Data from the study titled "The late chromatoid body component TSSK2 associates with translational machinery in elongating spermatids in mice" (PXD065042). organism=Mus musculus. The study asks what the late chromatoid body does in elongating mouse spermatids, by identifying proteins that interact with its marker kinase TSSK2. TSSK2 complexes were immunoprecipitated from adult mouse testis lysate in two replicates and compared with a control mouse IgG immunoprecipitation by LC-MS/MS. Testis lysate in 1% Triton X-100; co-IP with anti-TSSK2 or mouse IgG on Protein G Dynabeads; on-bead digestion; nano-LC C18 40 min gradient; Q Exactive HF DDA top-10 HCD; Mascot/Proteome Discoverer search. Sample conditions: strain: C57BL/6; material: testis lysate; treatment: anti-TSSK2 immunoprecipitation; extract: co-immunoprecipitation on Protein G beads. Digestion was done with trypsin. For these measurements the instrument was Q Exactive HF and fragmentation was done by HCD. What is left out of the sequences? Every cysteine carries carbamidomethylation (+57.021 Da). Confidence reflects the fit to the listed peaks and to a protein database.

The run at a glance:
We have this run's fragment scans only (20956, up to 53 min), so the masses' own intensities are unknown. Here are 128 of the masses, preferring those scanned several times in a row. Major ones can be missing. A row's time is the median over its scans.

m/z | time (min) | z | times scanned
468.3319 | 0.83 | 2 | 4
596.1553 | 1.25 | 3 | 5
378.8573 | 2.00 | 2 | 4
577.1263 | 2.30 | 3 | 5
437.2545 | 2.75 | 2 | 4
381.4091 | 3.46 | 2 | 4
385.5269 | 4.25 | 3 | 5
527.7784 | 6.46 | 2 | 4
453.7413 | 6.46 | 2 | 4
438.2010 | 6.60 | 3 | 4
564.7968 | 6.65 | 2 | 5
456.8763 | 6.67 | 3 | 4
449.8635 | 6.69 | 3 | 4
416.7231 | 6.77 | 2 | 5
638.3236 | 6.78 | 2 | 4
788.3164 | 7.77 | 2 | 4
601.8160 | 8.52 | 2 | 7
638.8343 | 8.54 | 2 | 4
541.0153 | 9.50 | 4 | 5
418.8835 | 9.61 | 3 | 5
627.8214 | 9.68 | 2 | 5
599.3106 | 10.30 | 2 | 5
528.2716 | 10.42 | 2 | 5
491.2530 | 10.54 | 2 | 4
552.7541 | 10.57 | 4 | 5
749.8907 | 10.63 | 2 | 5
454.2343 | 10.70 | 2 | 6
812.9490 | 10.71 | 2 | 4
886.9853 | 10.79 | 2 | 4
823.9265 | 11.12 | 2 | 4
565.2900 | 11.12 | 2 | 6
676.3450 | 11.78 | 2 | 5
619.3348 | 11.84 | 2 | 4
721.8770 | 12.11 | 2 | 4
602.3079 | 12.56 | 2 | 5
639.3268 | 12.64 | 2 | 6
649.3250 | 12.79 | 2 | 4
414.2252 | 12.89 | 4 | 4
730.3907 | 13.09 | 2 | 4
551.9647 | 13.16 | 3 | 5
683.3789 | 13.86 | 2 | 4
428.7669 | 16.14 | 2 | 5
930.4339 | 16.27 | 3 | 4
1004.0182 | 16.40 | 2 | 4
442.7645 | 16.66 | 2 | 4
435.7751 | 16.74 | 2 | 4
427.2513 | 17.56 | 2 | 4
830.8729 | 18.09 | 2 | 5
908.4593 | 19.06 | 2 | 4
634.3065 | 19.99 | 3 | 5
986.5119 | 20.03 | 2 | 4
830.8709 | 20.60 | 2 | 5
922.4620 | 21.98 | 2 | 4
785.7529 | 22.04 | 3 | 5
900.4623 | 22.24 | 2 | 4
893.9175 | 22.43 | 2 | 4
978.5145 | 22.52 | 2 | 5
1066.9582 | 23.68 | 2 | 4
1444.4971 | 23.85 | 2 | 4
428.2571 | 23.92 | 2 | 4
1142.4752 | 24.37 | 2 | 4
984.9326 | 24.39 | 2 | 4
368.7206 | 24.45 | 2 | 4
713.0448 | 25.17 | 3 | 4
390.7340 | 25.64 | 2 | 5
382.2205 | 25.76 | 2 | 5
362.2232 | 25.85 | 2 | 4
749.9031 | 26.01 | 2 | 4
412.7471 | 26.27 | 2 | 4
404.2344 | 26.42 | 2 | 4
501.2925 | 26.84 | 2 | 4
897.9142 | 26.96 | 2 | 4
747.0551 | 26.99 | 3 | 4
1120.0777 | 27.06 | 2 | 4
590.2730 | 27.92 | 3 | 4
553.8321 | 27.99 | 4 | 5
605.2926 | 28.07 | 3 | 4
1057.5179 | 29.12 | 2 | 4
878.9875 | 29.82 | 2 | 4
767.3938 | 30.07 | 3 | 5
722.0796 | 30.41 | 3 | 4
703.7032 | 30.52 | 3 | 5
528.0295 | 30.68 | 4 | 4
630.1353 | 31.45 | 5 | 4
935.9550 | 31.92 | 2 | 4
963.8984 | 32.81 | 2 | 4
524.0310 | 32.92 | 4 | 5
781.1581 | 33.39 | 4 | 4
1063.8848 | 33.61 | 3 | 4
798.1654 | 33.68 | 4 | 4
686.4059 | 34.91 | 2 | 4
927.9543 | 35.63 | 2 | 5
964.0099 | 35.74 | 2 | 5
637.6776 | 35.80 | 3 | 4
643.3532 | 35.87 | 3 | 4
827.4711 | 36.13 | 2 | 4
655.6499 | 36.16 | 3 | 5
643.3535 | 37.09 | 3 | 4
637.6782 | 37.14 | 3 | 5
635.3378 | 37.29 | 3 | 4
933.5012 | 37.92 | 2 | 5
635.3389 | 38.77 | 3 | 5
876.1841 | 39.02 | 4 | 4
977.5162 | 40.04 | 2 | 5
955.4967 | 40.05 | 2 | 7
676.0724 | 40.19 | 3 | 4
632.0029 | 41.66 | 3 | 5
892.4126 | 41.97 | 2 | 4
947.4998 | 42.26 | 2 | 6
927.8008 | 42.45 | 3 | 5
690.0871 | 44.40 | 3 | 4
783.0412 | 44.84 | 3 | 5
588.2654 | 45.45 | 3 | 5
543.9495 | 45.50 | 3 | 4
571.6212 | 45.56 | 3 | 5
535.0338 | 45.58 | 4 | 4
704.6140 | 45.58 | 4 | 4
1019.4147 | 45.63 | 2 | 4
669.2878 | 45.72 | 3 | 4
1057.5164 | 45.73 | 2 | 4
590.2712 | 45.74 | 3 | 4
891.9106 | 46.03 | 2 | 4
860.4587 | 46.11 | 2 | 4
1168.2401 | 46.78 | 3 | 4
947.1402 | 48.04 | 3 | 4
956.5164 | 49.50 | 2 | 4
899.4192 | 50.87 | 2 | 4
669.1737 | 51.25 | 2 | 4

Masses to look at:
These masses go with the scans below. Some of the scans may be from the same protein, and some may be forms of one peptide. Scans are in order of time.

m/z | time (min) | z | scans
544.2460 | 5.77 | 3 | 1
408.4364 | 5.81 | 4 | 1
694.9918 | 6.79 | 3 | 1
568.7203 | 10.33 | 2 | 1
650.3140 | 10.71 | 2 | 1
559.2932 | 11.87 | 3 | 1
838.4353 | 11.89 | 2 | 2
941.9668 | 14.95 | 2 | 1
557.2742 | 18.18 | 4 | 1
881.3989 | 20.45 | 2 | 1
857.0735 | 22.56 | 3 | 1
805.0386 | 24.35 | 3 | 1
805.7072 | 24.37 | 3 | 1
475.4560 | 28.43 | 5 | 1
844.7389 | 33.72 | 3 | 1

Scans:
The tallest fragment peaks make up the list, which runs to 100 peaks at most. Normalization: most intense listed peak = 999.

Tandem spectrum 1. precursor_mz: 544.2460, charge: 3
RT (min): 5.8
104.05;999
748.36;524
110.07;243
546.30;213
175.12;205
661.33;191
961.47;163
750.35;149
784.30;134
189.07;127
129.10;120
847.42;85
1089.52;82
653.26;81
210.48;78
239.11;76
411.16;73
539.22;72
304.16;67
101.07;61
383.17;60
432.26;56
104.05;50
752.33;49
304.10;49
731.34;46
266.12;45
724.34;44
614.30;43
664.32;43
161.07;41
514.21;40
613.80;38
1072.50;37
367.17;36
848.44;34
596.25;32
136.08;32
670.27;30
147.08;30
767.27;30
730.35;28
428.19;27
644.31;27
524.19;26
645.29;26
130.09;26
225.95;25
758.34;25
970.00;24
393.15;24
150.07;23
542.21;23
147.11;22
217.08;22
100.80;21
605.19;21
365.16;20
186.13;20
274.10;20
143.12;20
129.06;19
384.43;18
Top candidate: MGDTHQNVSDNKER (prob. 99%)
Interpreted peaks: 101.07: immonium Q | 104.05: immonium M | 110.07: immonium H | 161.07: a2 | 175.12: y1 | 189.07: b2 | 217.08: internal DT | 239.11: internal TH | 266.12: internal HQ | 274.10: internal GDT | 304.10: b3 | 304.16: y2 | 367.17: internal THQ | 411.16: internal GDTH | 432.26: y3 | 514.21: a5 | 524.19: b5-H2O | 542.21: b5 | 546.30: y4 | 613.80: y10 2+ | 614.30: y10 2+ isotope | 644.31: y5-NH3 | 661.33: y5 | 664.32: y11 2+ | 670.27: b6 | 730.35: y6-H2O | 731.34: y6-NH3 | 748.36: y6 | 750.35: y13 2+ | 767.27: b7-NH3 | 784.30: b7 | 847.42: y7 | 961.47: y8 | 1072.50: y9-NH3 | 1089.52: y9

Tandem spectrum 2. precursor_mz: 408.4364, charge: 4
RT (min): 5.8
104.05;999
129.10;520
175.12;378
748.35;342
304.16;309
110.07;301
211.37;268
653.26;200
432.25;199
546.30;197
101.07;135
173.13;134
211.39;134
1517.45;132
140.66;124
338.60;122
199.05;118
Same neutral mass as scan 1, at another charge and at about the same time. Shared peaks include scan 1's y1, y2, y3, y4 and y6.
Top candidate: MGDTHQNVSDNKER (prob. 90%)
Interpreted peaks: 101.07: immonium Q | 104.05: immonium M | 110.07: immonium H | 175.12: y1 | 304.16: y2 | 432.25: y3 | 546.30: y4 | 748.35: y6

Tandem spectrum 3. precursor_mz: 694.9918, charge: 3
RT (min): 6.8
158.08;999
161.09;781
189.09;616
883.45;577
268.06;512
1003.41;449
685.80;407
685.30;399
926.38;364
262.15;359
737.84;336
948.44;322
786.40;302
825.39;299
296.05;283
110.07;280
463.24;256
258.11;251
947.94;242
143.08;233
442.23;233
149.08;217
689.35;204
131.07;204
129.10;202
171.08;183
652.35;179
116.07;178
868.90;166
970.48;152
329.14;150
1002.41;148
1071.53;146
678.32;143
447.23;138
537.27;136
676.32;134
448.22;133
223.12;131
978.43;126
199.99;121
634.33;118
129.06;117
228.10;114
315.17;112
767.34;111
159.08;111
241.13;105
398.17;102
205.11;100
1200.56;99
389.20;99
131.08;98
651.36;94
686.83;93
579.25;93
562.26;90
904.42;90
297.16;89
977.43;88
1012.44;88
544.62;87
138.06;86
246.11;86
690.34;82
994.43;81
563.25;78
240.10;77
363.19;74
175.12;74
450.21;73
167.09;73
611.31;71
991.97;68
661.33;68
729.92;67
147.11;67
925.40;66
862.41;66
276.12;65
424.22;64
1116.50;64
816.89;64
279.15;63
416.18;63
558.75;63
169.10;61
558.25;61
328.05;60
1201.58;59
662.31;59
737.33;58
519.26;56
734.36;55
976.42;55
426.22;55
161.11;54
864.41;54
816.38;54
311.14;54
Top candidate: TSSASPSQHETSPPPQTSEK (prob. 99%)
Interpreted peaks: 110.07: immonium H | 129.10: y1-H2O | 147.11: y1 | 161.09: a2 | 171.08: b2-H2O | 189.09: b2 | 228.10: internal SSA-H2O | 246.11: internal SSA | 258.11: b3-H2O | 276.12: b3 | 329.14: b4-H2O | 363.19: y3 | 424.22: internal PPQT | 442.23: y8 2+ | 450.21: internal PSQH | 579.25: internal PSQHE | 689.35: y6 | 737.33: b15-H2O 2+ | 786.40: y7 | 816.38: y15-H2O 2+ | 816.89: y15-H2O 2+ isotope | 825.39: y15 2+ | 868.90: y16 2+ | 883.45: y8 | 947.94: y18 2+ | 948.44: y18 2+ isotope | 970.48: y9 | 994.43: b10-H2O | 1071.53: y10

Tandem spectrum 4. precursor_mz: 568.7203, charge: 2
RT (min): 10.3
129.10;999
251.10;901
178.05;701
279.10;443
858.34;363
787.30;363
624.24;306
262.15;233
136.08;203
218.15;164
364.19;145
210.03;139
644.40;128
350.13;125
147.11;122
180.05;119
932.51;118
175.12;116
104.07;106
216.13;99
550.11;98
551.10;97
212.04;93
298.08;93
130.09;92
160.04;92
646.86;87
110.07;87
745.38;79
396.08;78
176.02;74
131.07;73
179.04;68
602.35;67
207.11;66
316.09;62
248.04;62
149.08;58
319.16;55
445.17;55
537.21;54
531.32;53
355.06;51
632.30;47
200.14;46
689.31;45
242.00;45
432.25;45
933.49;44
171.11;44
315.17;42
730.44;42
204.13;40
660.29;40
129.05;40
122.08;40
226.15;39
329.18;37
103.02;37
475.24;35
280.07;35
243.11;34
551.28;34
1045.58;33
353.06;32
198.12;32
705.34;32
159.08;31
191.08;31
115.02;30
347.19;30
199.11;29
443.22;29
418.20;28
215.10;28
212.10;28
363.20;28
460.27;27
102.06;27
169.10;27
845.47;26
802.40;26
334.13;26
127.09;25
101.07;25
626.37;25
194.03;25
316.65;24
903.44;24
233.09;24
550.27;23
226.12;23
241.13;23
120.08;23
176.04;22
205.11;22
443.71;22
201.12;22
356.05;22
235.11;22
Top candidate: DYAYSCDSR (prob. 99%)
Interpreted peaks: 136.08: immonium Y | 175.12: y1 | 251.10: a2 | 262.15: y2 | 279.10: b2 | 350.13: b3 | 537.21: y4 | 624.24: y5 | 787.30: y6 | 858.34: y7

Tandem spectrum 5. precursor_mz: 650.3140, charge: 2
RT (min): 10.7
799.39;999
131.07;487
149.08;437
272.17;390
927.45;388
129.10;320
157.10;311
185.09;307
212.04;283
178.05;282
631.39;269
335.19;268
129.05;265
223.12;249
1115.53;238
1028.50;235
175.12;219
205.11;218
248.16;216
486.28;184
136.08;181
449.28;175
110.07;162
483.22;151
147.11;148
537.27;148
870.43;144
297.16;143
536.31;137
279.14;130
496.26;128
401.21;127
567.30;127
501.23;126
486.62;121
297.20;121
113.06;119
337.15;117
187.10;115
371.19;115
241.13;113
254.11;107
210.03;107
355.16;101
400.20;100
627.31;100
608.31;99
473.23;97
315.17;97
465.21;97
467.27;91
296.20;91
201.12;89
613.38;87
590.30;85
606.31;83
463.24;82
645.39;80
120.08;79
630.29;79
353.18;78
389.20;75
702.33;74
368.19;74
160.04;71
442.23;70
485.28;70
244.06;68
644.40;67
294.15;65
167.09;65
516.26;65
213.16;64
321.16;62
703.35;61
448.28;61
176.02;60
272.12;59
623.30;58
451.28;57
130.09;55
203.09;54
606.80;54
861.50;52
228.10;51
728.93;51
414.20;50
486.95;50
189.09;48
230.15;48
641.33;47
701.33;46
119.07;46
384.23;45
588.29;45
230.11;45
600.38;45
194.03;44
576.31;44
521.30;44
Top candidate: SPSTGAPSVDEPR (prob. 99%)
Interpreted peaks: 157.10: a2 | 175.12: y1 | 185.09: b2 | 230.11: internal TGA | 254.11: b3-H2O | 272.12: b3 | 272.17: y2 | 355.16: b4-H2O | 400.20: y7 2+ | 401.21: y3 | 414.20: internal PSTGA | 473.23: a6 | 483.22: b6-H2O | 501.23: b6 | 606.80: y12 2+ | 702.33: y6 | 799.39: y7 | 870.43: y8 | 927.45: y9 | 1028.50: y10 | 1115.53: y11

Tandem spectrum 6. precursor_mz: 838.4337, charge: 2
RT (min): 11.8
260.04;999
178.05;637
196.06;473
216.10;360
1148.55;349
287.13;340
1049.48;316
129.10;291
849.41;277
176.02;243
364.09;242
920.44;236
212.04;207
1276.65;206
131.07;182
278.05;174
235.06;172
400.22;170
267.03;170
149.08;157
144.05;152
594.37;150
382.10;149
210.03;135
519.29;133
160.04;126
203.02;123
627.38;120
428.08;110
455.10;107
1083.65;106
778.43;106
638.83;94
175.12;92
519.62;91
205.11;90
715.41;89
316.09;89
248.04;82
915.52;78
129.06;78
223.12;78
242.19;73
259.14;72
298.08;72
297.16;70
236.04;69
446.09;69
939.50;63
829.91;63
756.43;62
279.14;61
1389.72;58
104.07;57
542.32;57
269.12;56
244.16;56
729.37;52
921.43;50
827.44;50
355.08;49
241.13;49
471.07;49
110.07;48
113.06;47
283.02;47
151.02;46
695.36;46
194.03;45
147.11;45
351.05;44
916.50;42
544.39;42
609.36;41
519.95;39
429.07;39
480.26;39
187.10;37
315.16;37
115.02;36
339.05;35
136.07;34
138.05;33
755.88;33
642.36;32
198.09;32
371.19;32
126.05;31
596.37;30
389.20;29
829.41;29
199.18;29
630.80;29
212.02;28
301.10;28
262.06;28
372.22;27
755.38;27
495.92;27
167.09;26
Top candidate: NTAIKVEAPNSSTTSR (prob. 99%)
Interpreted peaks: 175.12: y1 | 198.09: b2-H2O | 216.10: b2 | 259.14: a3 | 269.12: b3-H2O | 287.13: b3 | 372.22: a4 | 400.22: b4 | 627.38: b6 | 638.83: y12 2+ | 756.43: b7 | 829.91: precursor-NH3 2+ | 849.41: y8 | 920.44: y9 | 1049.48: y10 | 1148.55: y11 | 1276.65: y12 | 1389.72: y13

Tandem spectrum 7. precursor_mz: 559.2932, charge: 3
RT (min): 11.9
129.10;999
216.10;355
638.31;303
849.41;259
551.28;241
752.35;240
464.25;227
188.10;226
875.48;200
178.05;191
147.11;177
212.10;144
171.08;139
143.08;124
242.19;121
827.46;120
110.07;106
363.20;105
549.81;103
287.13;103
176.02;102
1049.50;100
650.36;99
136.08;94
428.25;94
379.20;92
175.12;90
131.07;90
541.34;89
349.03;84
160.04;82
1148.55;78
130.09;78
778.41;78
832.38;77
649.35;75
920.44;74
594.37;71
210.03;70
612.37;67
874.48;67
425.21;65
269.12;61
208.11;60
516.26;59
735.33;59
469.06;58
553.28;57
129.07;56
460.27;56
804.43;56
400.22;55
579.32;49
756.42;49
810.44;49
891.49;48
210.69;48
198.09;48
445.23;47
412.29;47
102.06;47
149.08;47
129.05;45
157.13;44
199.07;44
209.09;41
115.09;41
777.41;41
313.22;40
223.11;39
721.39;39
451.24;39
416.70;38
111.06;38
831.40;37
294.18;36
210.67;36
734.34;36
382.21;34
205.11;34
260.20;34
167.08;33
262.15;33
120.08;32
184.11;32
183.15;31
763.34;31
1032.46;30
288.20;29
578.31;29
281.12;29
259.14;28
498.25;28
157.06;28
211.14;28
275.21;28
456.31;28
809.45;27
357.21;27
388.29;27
The same neutral mass as scan 6, in a different charge state and at about the same time. Recurring here: that scan's b3, b4, b7, y1, y8, y9, y10 and y11.
Top candidate: NTAIKVEAPNSSTTSR (prob. 99%)
Interpreted peaks: 102.06: immonium E | 175.12: y1 | 188.10: a2 | 198.09: b2-H2O | 199.07: b2-NH3 | 216.10: b2 | 259.14: a3 | 262.15: y2 | 269.12: b3-H2O | 287.13: b3 | 313.22: internal AIK | 357.21: internal KVE | 363.20: y3 | 382.21: b4-H2O | 400.22: b4 | 412.29: internal AIKV | 416.70: y8-NH3 2+ | 425.21: y8 2+ | 428.25: internal KVEA | 464.25: y4 | 551.28: y5 | 553.28: precursor-H2O 3+ | 638.31: y6 | 734.34: y7-H2O | 735.33: y7-NH3 | 752.35: y7 | 756.42: b7 | 809.45: b8-H2O | 810.44: b8-NH3 | 827.46: b8 | 831.40: y8-H2O | 832.38: y8-NH3 | 849.41: y8 | 920.44: y9 | 1032.46: y10-NH3 | 1049.50: y10 | 1148.55: y11

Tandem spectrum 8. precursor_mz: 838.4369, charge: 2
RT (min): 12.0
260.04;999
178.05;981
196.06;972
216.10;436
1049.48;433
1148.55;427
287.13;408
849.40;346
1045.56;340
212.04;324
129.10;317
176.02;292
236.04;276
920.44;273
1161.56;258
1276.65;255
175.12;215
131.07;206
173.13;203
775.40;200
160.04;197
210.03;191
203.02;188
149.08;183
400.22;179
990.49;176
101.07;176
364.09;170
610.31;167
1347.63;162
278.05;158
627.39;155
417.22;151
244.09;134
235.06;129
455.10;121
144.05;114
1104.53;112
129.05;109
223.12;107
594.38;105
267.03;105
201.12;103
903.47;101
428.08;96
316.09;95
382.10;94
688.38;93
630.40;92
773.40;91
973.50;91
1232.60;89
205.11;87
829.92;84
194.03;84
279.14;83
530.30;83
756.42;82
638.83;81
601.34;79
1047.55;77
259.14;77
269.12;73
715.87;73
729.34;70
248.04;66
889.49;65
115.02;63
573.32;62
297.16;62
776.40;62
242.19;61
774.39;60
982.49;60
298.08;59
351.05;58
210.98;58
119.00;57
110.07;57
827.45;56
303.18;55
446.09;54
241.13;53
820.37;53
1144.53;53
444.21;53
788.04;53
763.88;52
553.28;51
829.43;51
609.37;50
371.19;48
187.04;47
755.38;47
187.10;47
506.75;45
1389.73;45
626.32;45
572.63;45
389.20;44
Same neutral mass as scan 7, at another charge and at about the same time. The peaks in common include scan 7's b4, b7, b8, y1, y8, y9, y10 and y11.
Top candidate: NTAIKVEAPNSSTTSR (prob. 99%)
Interpreted peaks: 175.12: y1 | 216.10: b2 | 259.14: a3 | 269.12: b3-H2O | 287.13: b3 | 400.22: b4 | 609.37: b6-H2O | 627.39: b6 | 638.83: y12 2+ | 756.42: b7 | 827.45: b8 | 829.43: precursor-H2O 2+ | 829.92: precursor-NH3 2+ | 849.40: y8 | 920.44: y9 | 1049.48: y10 | 1148.55: y11 | 1276.65: y12 | 1389.73: y13

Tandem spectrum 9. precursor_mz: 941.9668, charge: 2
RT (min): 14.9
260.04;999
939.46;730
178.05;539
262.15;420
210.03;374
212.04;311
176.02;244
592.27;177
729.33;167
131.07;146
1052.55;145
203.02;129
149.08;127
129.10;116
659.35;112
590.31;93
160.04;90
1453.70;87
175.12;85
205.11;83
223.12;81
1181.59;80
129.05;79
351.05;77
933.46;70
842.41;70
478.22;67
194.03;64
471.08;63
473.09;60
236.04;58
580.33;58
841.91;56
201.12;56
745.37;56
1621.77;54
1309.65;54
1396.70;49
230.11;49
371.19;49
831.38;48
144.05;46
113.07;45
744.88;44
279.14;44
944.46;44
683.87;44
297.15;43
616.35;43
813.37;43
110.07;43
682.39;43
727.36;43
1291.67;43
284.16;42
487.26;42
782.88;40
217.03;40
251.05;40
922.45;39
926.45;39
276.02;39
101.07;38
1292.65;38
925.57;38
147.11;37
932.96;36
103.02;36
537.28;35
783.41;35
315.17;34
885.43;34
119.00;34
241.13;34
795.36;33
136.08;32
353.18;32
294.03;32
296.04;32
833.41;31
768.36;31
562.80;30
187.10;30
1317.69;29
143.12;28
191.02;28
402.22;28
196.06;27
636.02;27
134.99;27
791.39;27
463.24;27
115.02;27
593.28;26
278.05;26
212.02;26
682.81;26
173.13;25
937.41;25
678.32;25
Top candidate: LSTQGSQELPLHNTDSR (prob. 99%)
Interpreted peaks: 101.07: immonium Q | 110.07: immonium H | 173.13: a2 | 175.12: y1 | 201.12: b2 | 262.15: y2 | 284.16: b3-H2O | 353.18: internal QEL-H2O | 371.19: internal QEL | 478.22: y4 | 487.26: b5 | 592.27: y5 | 678.32: internal PLHNTD | 727.36: y13 2+ | 729.33: y6 | 744.88: b14-H2O 2+ | 745.37: b14-NH3 2+ | 782.88: y14-NH3 2+ | 791.39: y14 2+ | 813.37: b8-H2O | 831.38: b8 | 841.91: y15 2+ | 842.41: y7 | 885.43: y16 2+ | 922.45: y8-NH3 | 926.45: b9-H2O | 932.96: precursor-H2O 2+ | 933.46: precursor-NH3 2+ | 939.46: y8 | 944.46: b9 | 1052.55: y9 | 1181.59: y10 | 1291.67: b12 | 1309.65: y11 | 1453.70: y13 | 1621.77: b15

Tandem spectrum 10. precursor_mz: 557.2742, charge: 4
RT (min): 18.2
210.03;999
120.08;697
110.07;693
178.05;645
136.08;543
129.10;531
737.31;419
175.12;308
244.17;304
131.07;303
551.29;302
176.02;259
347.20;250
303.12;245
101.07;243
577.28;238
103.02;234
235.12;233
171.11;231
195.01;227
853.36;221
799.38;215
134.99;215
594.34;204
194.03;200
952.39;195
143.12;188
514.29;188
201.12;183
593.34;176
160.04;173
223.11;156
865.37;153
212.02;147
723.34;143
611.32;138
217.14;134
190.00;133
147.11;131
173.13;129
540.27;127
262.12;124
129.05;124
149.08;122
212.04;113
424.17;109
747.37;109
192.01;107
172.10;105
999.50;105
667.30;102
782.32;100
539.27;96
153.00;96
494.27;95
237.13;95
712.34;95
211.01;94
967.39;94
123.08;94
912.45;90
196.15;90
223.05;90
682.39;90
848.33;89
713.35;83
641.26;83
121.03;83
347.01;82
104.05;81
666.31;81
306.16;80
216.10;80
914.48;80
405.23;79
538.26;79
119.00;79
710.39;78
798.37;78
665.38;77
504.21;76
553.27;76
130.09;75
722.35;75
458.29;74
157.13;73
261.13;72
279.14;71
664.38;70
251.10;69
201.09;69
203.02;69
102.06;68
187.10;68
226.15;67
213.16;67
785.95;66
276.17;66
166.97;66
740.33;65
Top candidate: HPGSFDVVHVKDANGN(deam)GFATR (prob. 90%)
Interpreted peaks: 110.07: immonium H | 120.08: immonium F | 175.12: y1 | 235.12: b2 | 276.17: y2 | 347.20: y3 | 494.27: y4 | 551.29: y5 | 641.26: b6 | 666.31: y6 | 712.34: a7 | 723.34: y7 | 740.33: b7

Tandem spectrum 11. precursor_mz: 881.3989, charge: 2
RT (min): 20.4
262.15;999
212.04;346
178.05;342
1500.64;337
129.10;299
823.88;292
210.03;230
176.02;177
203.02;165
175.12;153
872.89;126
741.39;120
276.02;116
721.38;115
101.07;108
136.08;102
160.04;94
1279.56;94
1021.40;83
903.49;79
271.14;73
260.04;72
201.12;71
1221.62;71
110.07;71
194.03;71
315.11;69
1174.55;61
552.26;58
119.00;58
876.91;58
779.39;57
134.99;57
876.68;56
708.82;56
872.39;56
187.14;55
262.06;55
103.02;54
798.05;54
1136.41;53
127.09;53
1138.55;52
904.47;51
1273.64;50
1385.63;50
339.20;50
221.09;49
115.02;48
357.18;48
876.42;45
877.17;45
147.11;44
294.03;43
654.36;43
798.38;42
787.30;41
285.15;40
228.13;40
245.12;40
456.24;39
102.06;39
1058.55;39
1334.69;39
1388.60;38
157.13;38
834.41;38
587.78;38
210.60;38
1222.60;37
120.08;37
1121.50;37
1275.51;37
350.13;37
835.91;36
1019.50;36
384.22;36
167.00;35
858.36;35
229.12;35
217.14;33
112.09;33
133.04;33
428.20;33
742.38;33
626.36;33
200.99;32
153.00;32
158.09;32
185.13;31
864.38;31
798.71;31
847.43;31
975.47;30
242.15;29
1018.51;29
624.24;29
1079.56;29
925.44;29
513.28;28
Relative to scan 4, the neutral mass is about 625.36 Da heavier. Shared peaks include scan 4's y1, y2, y5, y6 and y7. Shifted by that mass: scan 4's b3 to 975.47 (b8 here).
Top candidate: DLQLRDYAYSCDSR (prob. 99%)
Interpreted peaks: 101.07: immonium Q | 112.09: immonium R-NH3 | 133.04: immonium C(cam) | 136.08: immonium Y | 158.09: y1-NH3 | 175.12: y1 | 201.12: a2 | 229.12: b2 | 245.12: y2-NH3 | 262.15: y2 | 350.13: internal DYA | 357.18: b3 | 513.28: internal QLRD | 624.24: y5 | 626.36: b5 | 741.39: b6 | 787.30: y6 | 823.88: y13 2+ | 858.36: y7 | 872.39: precursor-H2O 2+ | 872.89: precursor-NH3 2+ | 975.47: b8 | 1021.40: y8 | 1136.41: y9 | 1138.55: b9 | 1275.51: y10-NH3 | 1385.63: b11 | 1388.60: y11-NH3 | 1500.64: b12

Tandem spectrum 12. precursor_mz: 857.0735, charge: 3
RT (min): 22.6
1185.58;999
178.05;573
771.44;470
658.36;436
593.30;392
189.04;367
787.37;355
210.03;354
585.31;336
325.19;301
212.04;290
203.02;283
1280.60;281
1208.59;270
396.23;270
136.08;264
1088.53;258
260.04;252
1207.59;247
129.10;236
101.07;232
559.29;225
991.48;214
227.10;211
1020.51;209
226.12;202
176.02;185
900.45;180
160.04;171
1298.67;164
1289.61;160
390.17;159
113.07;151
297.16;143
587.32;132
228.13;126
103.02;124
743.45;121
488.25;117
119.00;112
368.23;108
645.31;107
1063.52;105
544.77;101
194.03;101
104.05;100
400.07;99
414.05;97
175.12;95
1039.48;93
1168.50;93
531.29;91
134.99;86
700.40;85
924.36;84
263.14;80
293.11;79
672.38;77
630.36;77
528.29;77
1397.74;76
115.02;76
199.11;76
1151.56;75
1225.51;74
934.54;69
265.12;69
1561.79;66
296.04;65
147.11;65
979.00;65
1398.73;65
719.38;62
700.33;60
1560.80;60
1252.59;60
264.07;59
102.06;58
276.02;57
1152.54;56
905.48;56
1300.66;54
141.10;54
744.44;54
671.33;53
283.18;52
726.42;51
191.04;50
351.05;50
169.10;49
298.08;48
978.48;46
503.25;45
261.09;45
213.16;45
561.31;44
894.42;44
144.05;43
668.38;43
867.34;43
Top candidate: RLQYGTSVDMEPEYISDGPQQR (prob. 99%)
Interpreted peaks: 101.07: immonium Q | 102.06: immonium E | 104.05: immonium M | 136.08: immonium Y | 175.12: y1 | 528.29: y4 | 561.31: b4 | 585.31: y5 | 645.31: y11 2+ | 700.33: y6 | 719.38: b6 | 787.37: y7 | 900.45: y8 | 905.48: b8 | 1020.51: b9 | 1063.52: y9 | 1151.56: b10 | 1252.59: a11 | 1280.60: b11 | 1289.61: y11

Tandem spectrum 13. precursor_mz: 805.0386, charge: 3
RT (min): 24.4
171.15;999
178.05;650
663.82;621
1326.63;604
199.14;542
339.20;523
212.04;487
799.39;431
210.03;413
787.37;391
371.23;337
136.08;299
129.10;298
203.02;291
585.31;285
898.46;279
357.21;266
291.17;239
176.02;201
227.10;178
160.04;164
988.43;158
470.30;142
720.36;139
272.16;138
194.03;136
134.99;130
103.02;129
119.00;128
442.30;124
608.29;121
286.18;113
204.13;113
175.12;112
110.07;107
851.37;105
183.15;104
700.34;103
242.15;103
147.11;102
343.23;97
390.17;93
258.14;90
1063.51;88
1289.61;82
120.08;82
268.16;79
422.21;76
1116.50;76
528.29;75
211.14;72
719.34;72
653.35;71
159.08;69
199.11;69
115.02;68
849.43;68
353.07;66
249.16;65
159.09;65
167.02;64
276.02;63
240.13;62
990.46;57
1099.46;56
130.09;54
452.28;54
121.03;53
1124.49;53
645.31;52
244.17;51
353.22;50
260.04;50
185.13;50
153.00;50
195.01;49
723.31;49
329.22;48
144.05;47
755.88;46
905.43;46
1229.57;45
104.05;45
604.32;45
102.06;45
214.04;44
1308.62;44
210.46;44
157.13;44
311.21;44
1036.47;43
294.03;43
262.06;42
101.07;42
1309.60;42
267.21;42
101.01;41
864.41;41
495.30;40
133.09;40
Compared with scan 12, the neutral mass is about 156.10 Da lighter. Shared peaks include that scan's y1, y4, y5, y6, y7, y9, y11 and y11 2+. Moved by the same mass: that scan's b9 to 864.41 (b8 here), b11 to 1124.49 (b10 here).
Top candidate: LQYGTSVDMEPEYISDGPQQR (prob. 90%)
Interpreted peaks: 101.07: immonium Q | 102.06: immonium E | 104.05: immonium M | 136.08: immonium Y | 175.12: y1 | 242.15: b2 | 528.29: y4 | 585.31: y5 | 645.31: y11 2+ | 700.34: y6 | 787.37: y7 | 864.41: b8 | 1063.51: y9 | 1124.49: b10 | 1289.61: y11

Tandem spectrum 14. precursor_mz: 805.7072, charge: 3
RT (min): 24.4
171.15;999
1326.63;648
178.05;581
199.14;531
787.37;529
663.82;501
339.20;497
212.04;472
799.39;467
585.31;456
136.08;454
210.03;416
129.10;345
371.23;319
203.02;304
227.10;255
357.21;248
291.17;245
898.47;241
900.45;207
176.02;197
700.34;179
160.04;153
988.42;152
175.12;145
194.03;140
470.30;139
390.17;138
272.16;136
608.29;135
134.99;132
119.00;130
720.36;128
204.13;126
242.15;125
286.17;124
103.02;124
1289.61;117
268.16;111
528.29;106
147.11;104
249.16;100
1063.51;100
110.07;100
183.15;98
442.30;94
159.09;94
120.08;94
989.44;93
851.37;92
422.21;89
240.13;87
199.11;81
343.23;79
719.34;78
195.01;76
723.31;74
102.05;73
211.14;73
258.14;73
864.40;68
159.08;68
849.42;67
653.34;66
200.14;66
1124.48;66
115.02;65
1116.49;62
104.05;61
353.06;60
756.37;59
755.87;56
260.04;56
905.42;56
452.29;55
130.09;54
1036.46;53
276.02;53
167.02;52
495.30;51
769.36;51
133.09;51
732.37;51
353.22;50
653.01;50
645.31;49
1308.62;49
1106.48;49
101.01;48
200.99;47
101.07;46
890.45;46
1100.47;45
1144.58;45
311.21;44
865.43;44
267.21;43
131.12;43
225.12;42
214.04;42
Top candidate: LQYGTSVDMEPEYISDGPQQR isolated at M+2 (prob. 99%)
Interpreted peaks: 101.07: immonium Q | 102.05: immonium E | 104.05: immonium M | 136.08: immonium Y | 175.12: y1 | 225.12: b2-NH3 | 242.15: b2 | 528.29: y4 | 585.31: y5 | 645.31: y11 2+ | 700.34: y6 | 769.36: y7-H2O | 787.37: y7 | 864.40: b8 | 900.45: y8 | 1063.51: y9 | 1106.48: b10-H2O | 1124.48: b10 | 1289.61: y11

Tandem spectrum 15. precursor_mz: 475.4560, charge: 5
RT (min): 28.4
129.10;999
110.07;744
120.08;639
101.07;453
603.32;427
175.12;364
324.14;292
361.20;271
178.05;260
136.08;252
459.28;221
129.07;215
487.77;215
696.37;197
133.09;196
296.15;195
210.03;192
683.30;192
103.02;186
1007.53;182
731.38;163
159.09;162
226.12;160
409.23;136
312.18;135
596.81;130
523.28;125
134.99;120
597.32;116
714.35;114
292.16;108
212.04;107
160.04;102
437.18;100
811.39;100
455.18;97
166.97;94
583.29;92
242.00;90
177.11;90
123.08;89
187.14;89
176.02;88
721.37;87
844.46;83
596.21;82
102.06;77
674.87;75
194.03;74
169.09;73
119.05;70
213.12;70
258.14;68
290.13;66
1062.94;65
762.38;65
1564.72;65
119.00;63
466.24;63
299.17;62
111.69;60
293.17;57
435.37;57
Top candidate: HWMLDKLTGVFAPRPSAGPHR (prob. 99%)
Interpreted peaks: 110.07: immonium H | 120.08: immonium F | 159.09: immonium W | 175.12: y1 | 226.12: internal AGP | 258.14: internal TGV | 296.15: a2 | 312.18: y2 | 324.14: b2 | 409.23: y3 | 437.18: b3-H2O | 455.18: b3 | 466.24: y4 | 487.77: y9 2+ | 523.28: y10 2+ | 596.81: y11 2+ | 674.87: y13 2+ | 683.30: b5 | 721.37: y7 | 811.39: b6 | 1007.53: b8-H2O

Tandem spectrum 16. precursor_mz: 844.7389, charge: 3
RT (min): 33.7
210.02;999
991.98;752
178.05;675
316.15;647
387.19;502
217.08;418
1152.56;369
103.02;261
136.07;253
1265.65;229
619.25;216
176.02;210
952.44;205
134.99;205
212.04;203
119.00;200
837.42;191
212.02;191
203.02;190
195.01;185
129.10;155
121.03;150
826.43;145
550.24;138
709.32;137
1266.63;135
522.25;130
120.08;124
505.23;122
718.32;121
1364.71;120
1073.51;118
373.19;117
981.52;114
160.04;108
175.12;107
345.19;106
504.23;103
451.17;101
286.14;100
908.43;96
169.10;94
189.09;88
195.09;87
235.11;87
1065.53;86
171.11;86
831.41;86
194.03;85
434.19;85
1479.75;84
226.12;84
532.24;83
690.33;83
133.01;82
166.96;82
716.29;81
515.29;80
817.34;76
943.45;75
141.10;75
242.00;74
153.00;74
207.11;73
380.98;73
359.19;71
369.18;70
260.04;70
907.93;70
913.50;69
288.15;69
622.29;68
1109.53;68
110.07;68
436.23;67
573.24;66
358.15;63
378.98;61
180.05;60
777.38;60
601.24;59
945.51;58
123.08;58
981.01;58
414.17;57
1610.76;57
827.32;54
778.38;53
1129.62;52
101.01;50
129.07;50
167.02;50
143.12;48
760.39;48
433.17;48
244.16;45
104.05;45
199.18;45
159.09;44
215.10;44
Top candidate: TDVAYPAGFMDVISIDKSGENFR (prob. 99%)
Interpreted peaks: 104.05: immonium M | 120.08: immonium F | 136.07: immonium Y | 175.12: y1 | 189.09: a2 | 217.08: b2 | 226.12: internal PAG | 286.14: internal DVA | 288.15: a3 | 316.15: b3 | 359.19: a4 | 369.18: b4-H2O | 373.19: internal PAGF | 387.19: b4 | 436.23: y3 | 522.25: a5 | 532.24: b5-H2O | 550.24: b5 | 619.25: internal PAGFMD | 622.29: y5 | 709.32: y6 | 837.42: y7 | 907.93: y16 2+ | 908.43: y16 2+ isotope | 943.45: y17 2+ | 952.44: y8 | 991.98: y18 2+ | 1065.53: y9 | 1073.51: y19 2+ | 1152.56: y10 | 1265.65: y11 | 1364.71: y12 | 1610.76: y14

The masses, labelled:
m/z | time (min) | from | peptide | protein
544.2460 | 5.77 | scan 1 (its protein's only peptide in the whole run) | MGDTHQNVSDNKER | Trim21 (rests on one peptide)
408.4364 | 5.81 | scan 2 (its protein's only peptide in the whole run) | MGDTHQNVSDNKER | Trim21 (rests on one peptide)
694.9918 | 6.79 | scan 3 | TSSASPSQHETSPPPQTSEK | Nt5c1b
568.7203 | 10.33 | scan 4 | DYAYSCDSR | Nt5c1b
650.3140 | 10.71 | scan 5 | SPSTGAPSVDEPR | Nt5c1b
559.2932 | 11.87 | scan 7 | NTAIKVEAPNSSTTSR | Nt5c1b
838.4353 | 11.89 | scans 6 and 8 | NTAIKVEAPNSSTTSR | Nt5c1b
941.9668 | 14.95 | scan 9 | LSTQGSQELPLHNTDSR | Nt5c1b
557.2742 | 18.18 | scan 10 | HPGSFDVVHVKDANGN(deam)GFATR | a variant or close relative of Rps4x
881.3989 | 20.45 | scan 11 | DLQLRDYAYSCDSR | Nt5c1b
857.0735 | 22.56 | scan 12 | RLQYGTSVDMEPEYISDGPQQR | Nt5c1b
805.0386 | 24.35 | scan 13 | LQYGTSVDMEPEYISDGPQQR | Nt5c1b
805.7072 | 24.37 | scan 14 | LQYGTSVDMEPEYISDGPQQR isolated at M+2 | Nt5c1b
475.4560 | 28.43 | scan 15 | HWMLDKLTGVFAPRPSAGPHR | a variant or close relative of Rps4x
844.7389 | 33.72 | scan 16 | TDVAYPAGFMDVISIDKSGENFR | a variant or close relative of Rps4x

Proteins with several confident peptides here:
- Scans 3, 4, 5, 6, 7, 8, 9, 11, 12, 13 and 14: 8 peptides of Cytosolic 5'-nucleotidase 1B (Nt5c1b, Q91YE9). These scans cover residues 38-54, 68-80, 83-118, 171-184 and 208-229 of its 573 residues.
- Scans 10, 15 and 16: 3 peptides of Small ribosomal subunit protein eS4 (Rps4x, P62702) or of its close relatives.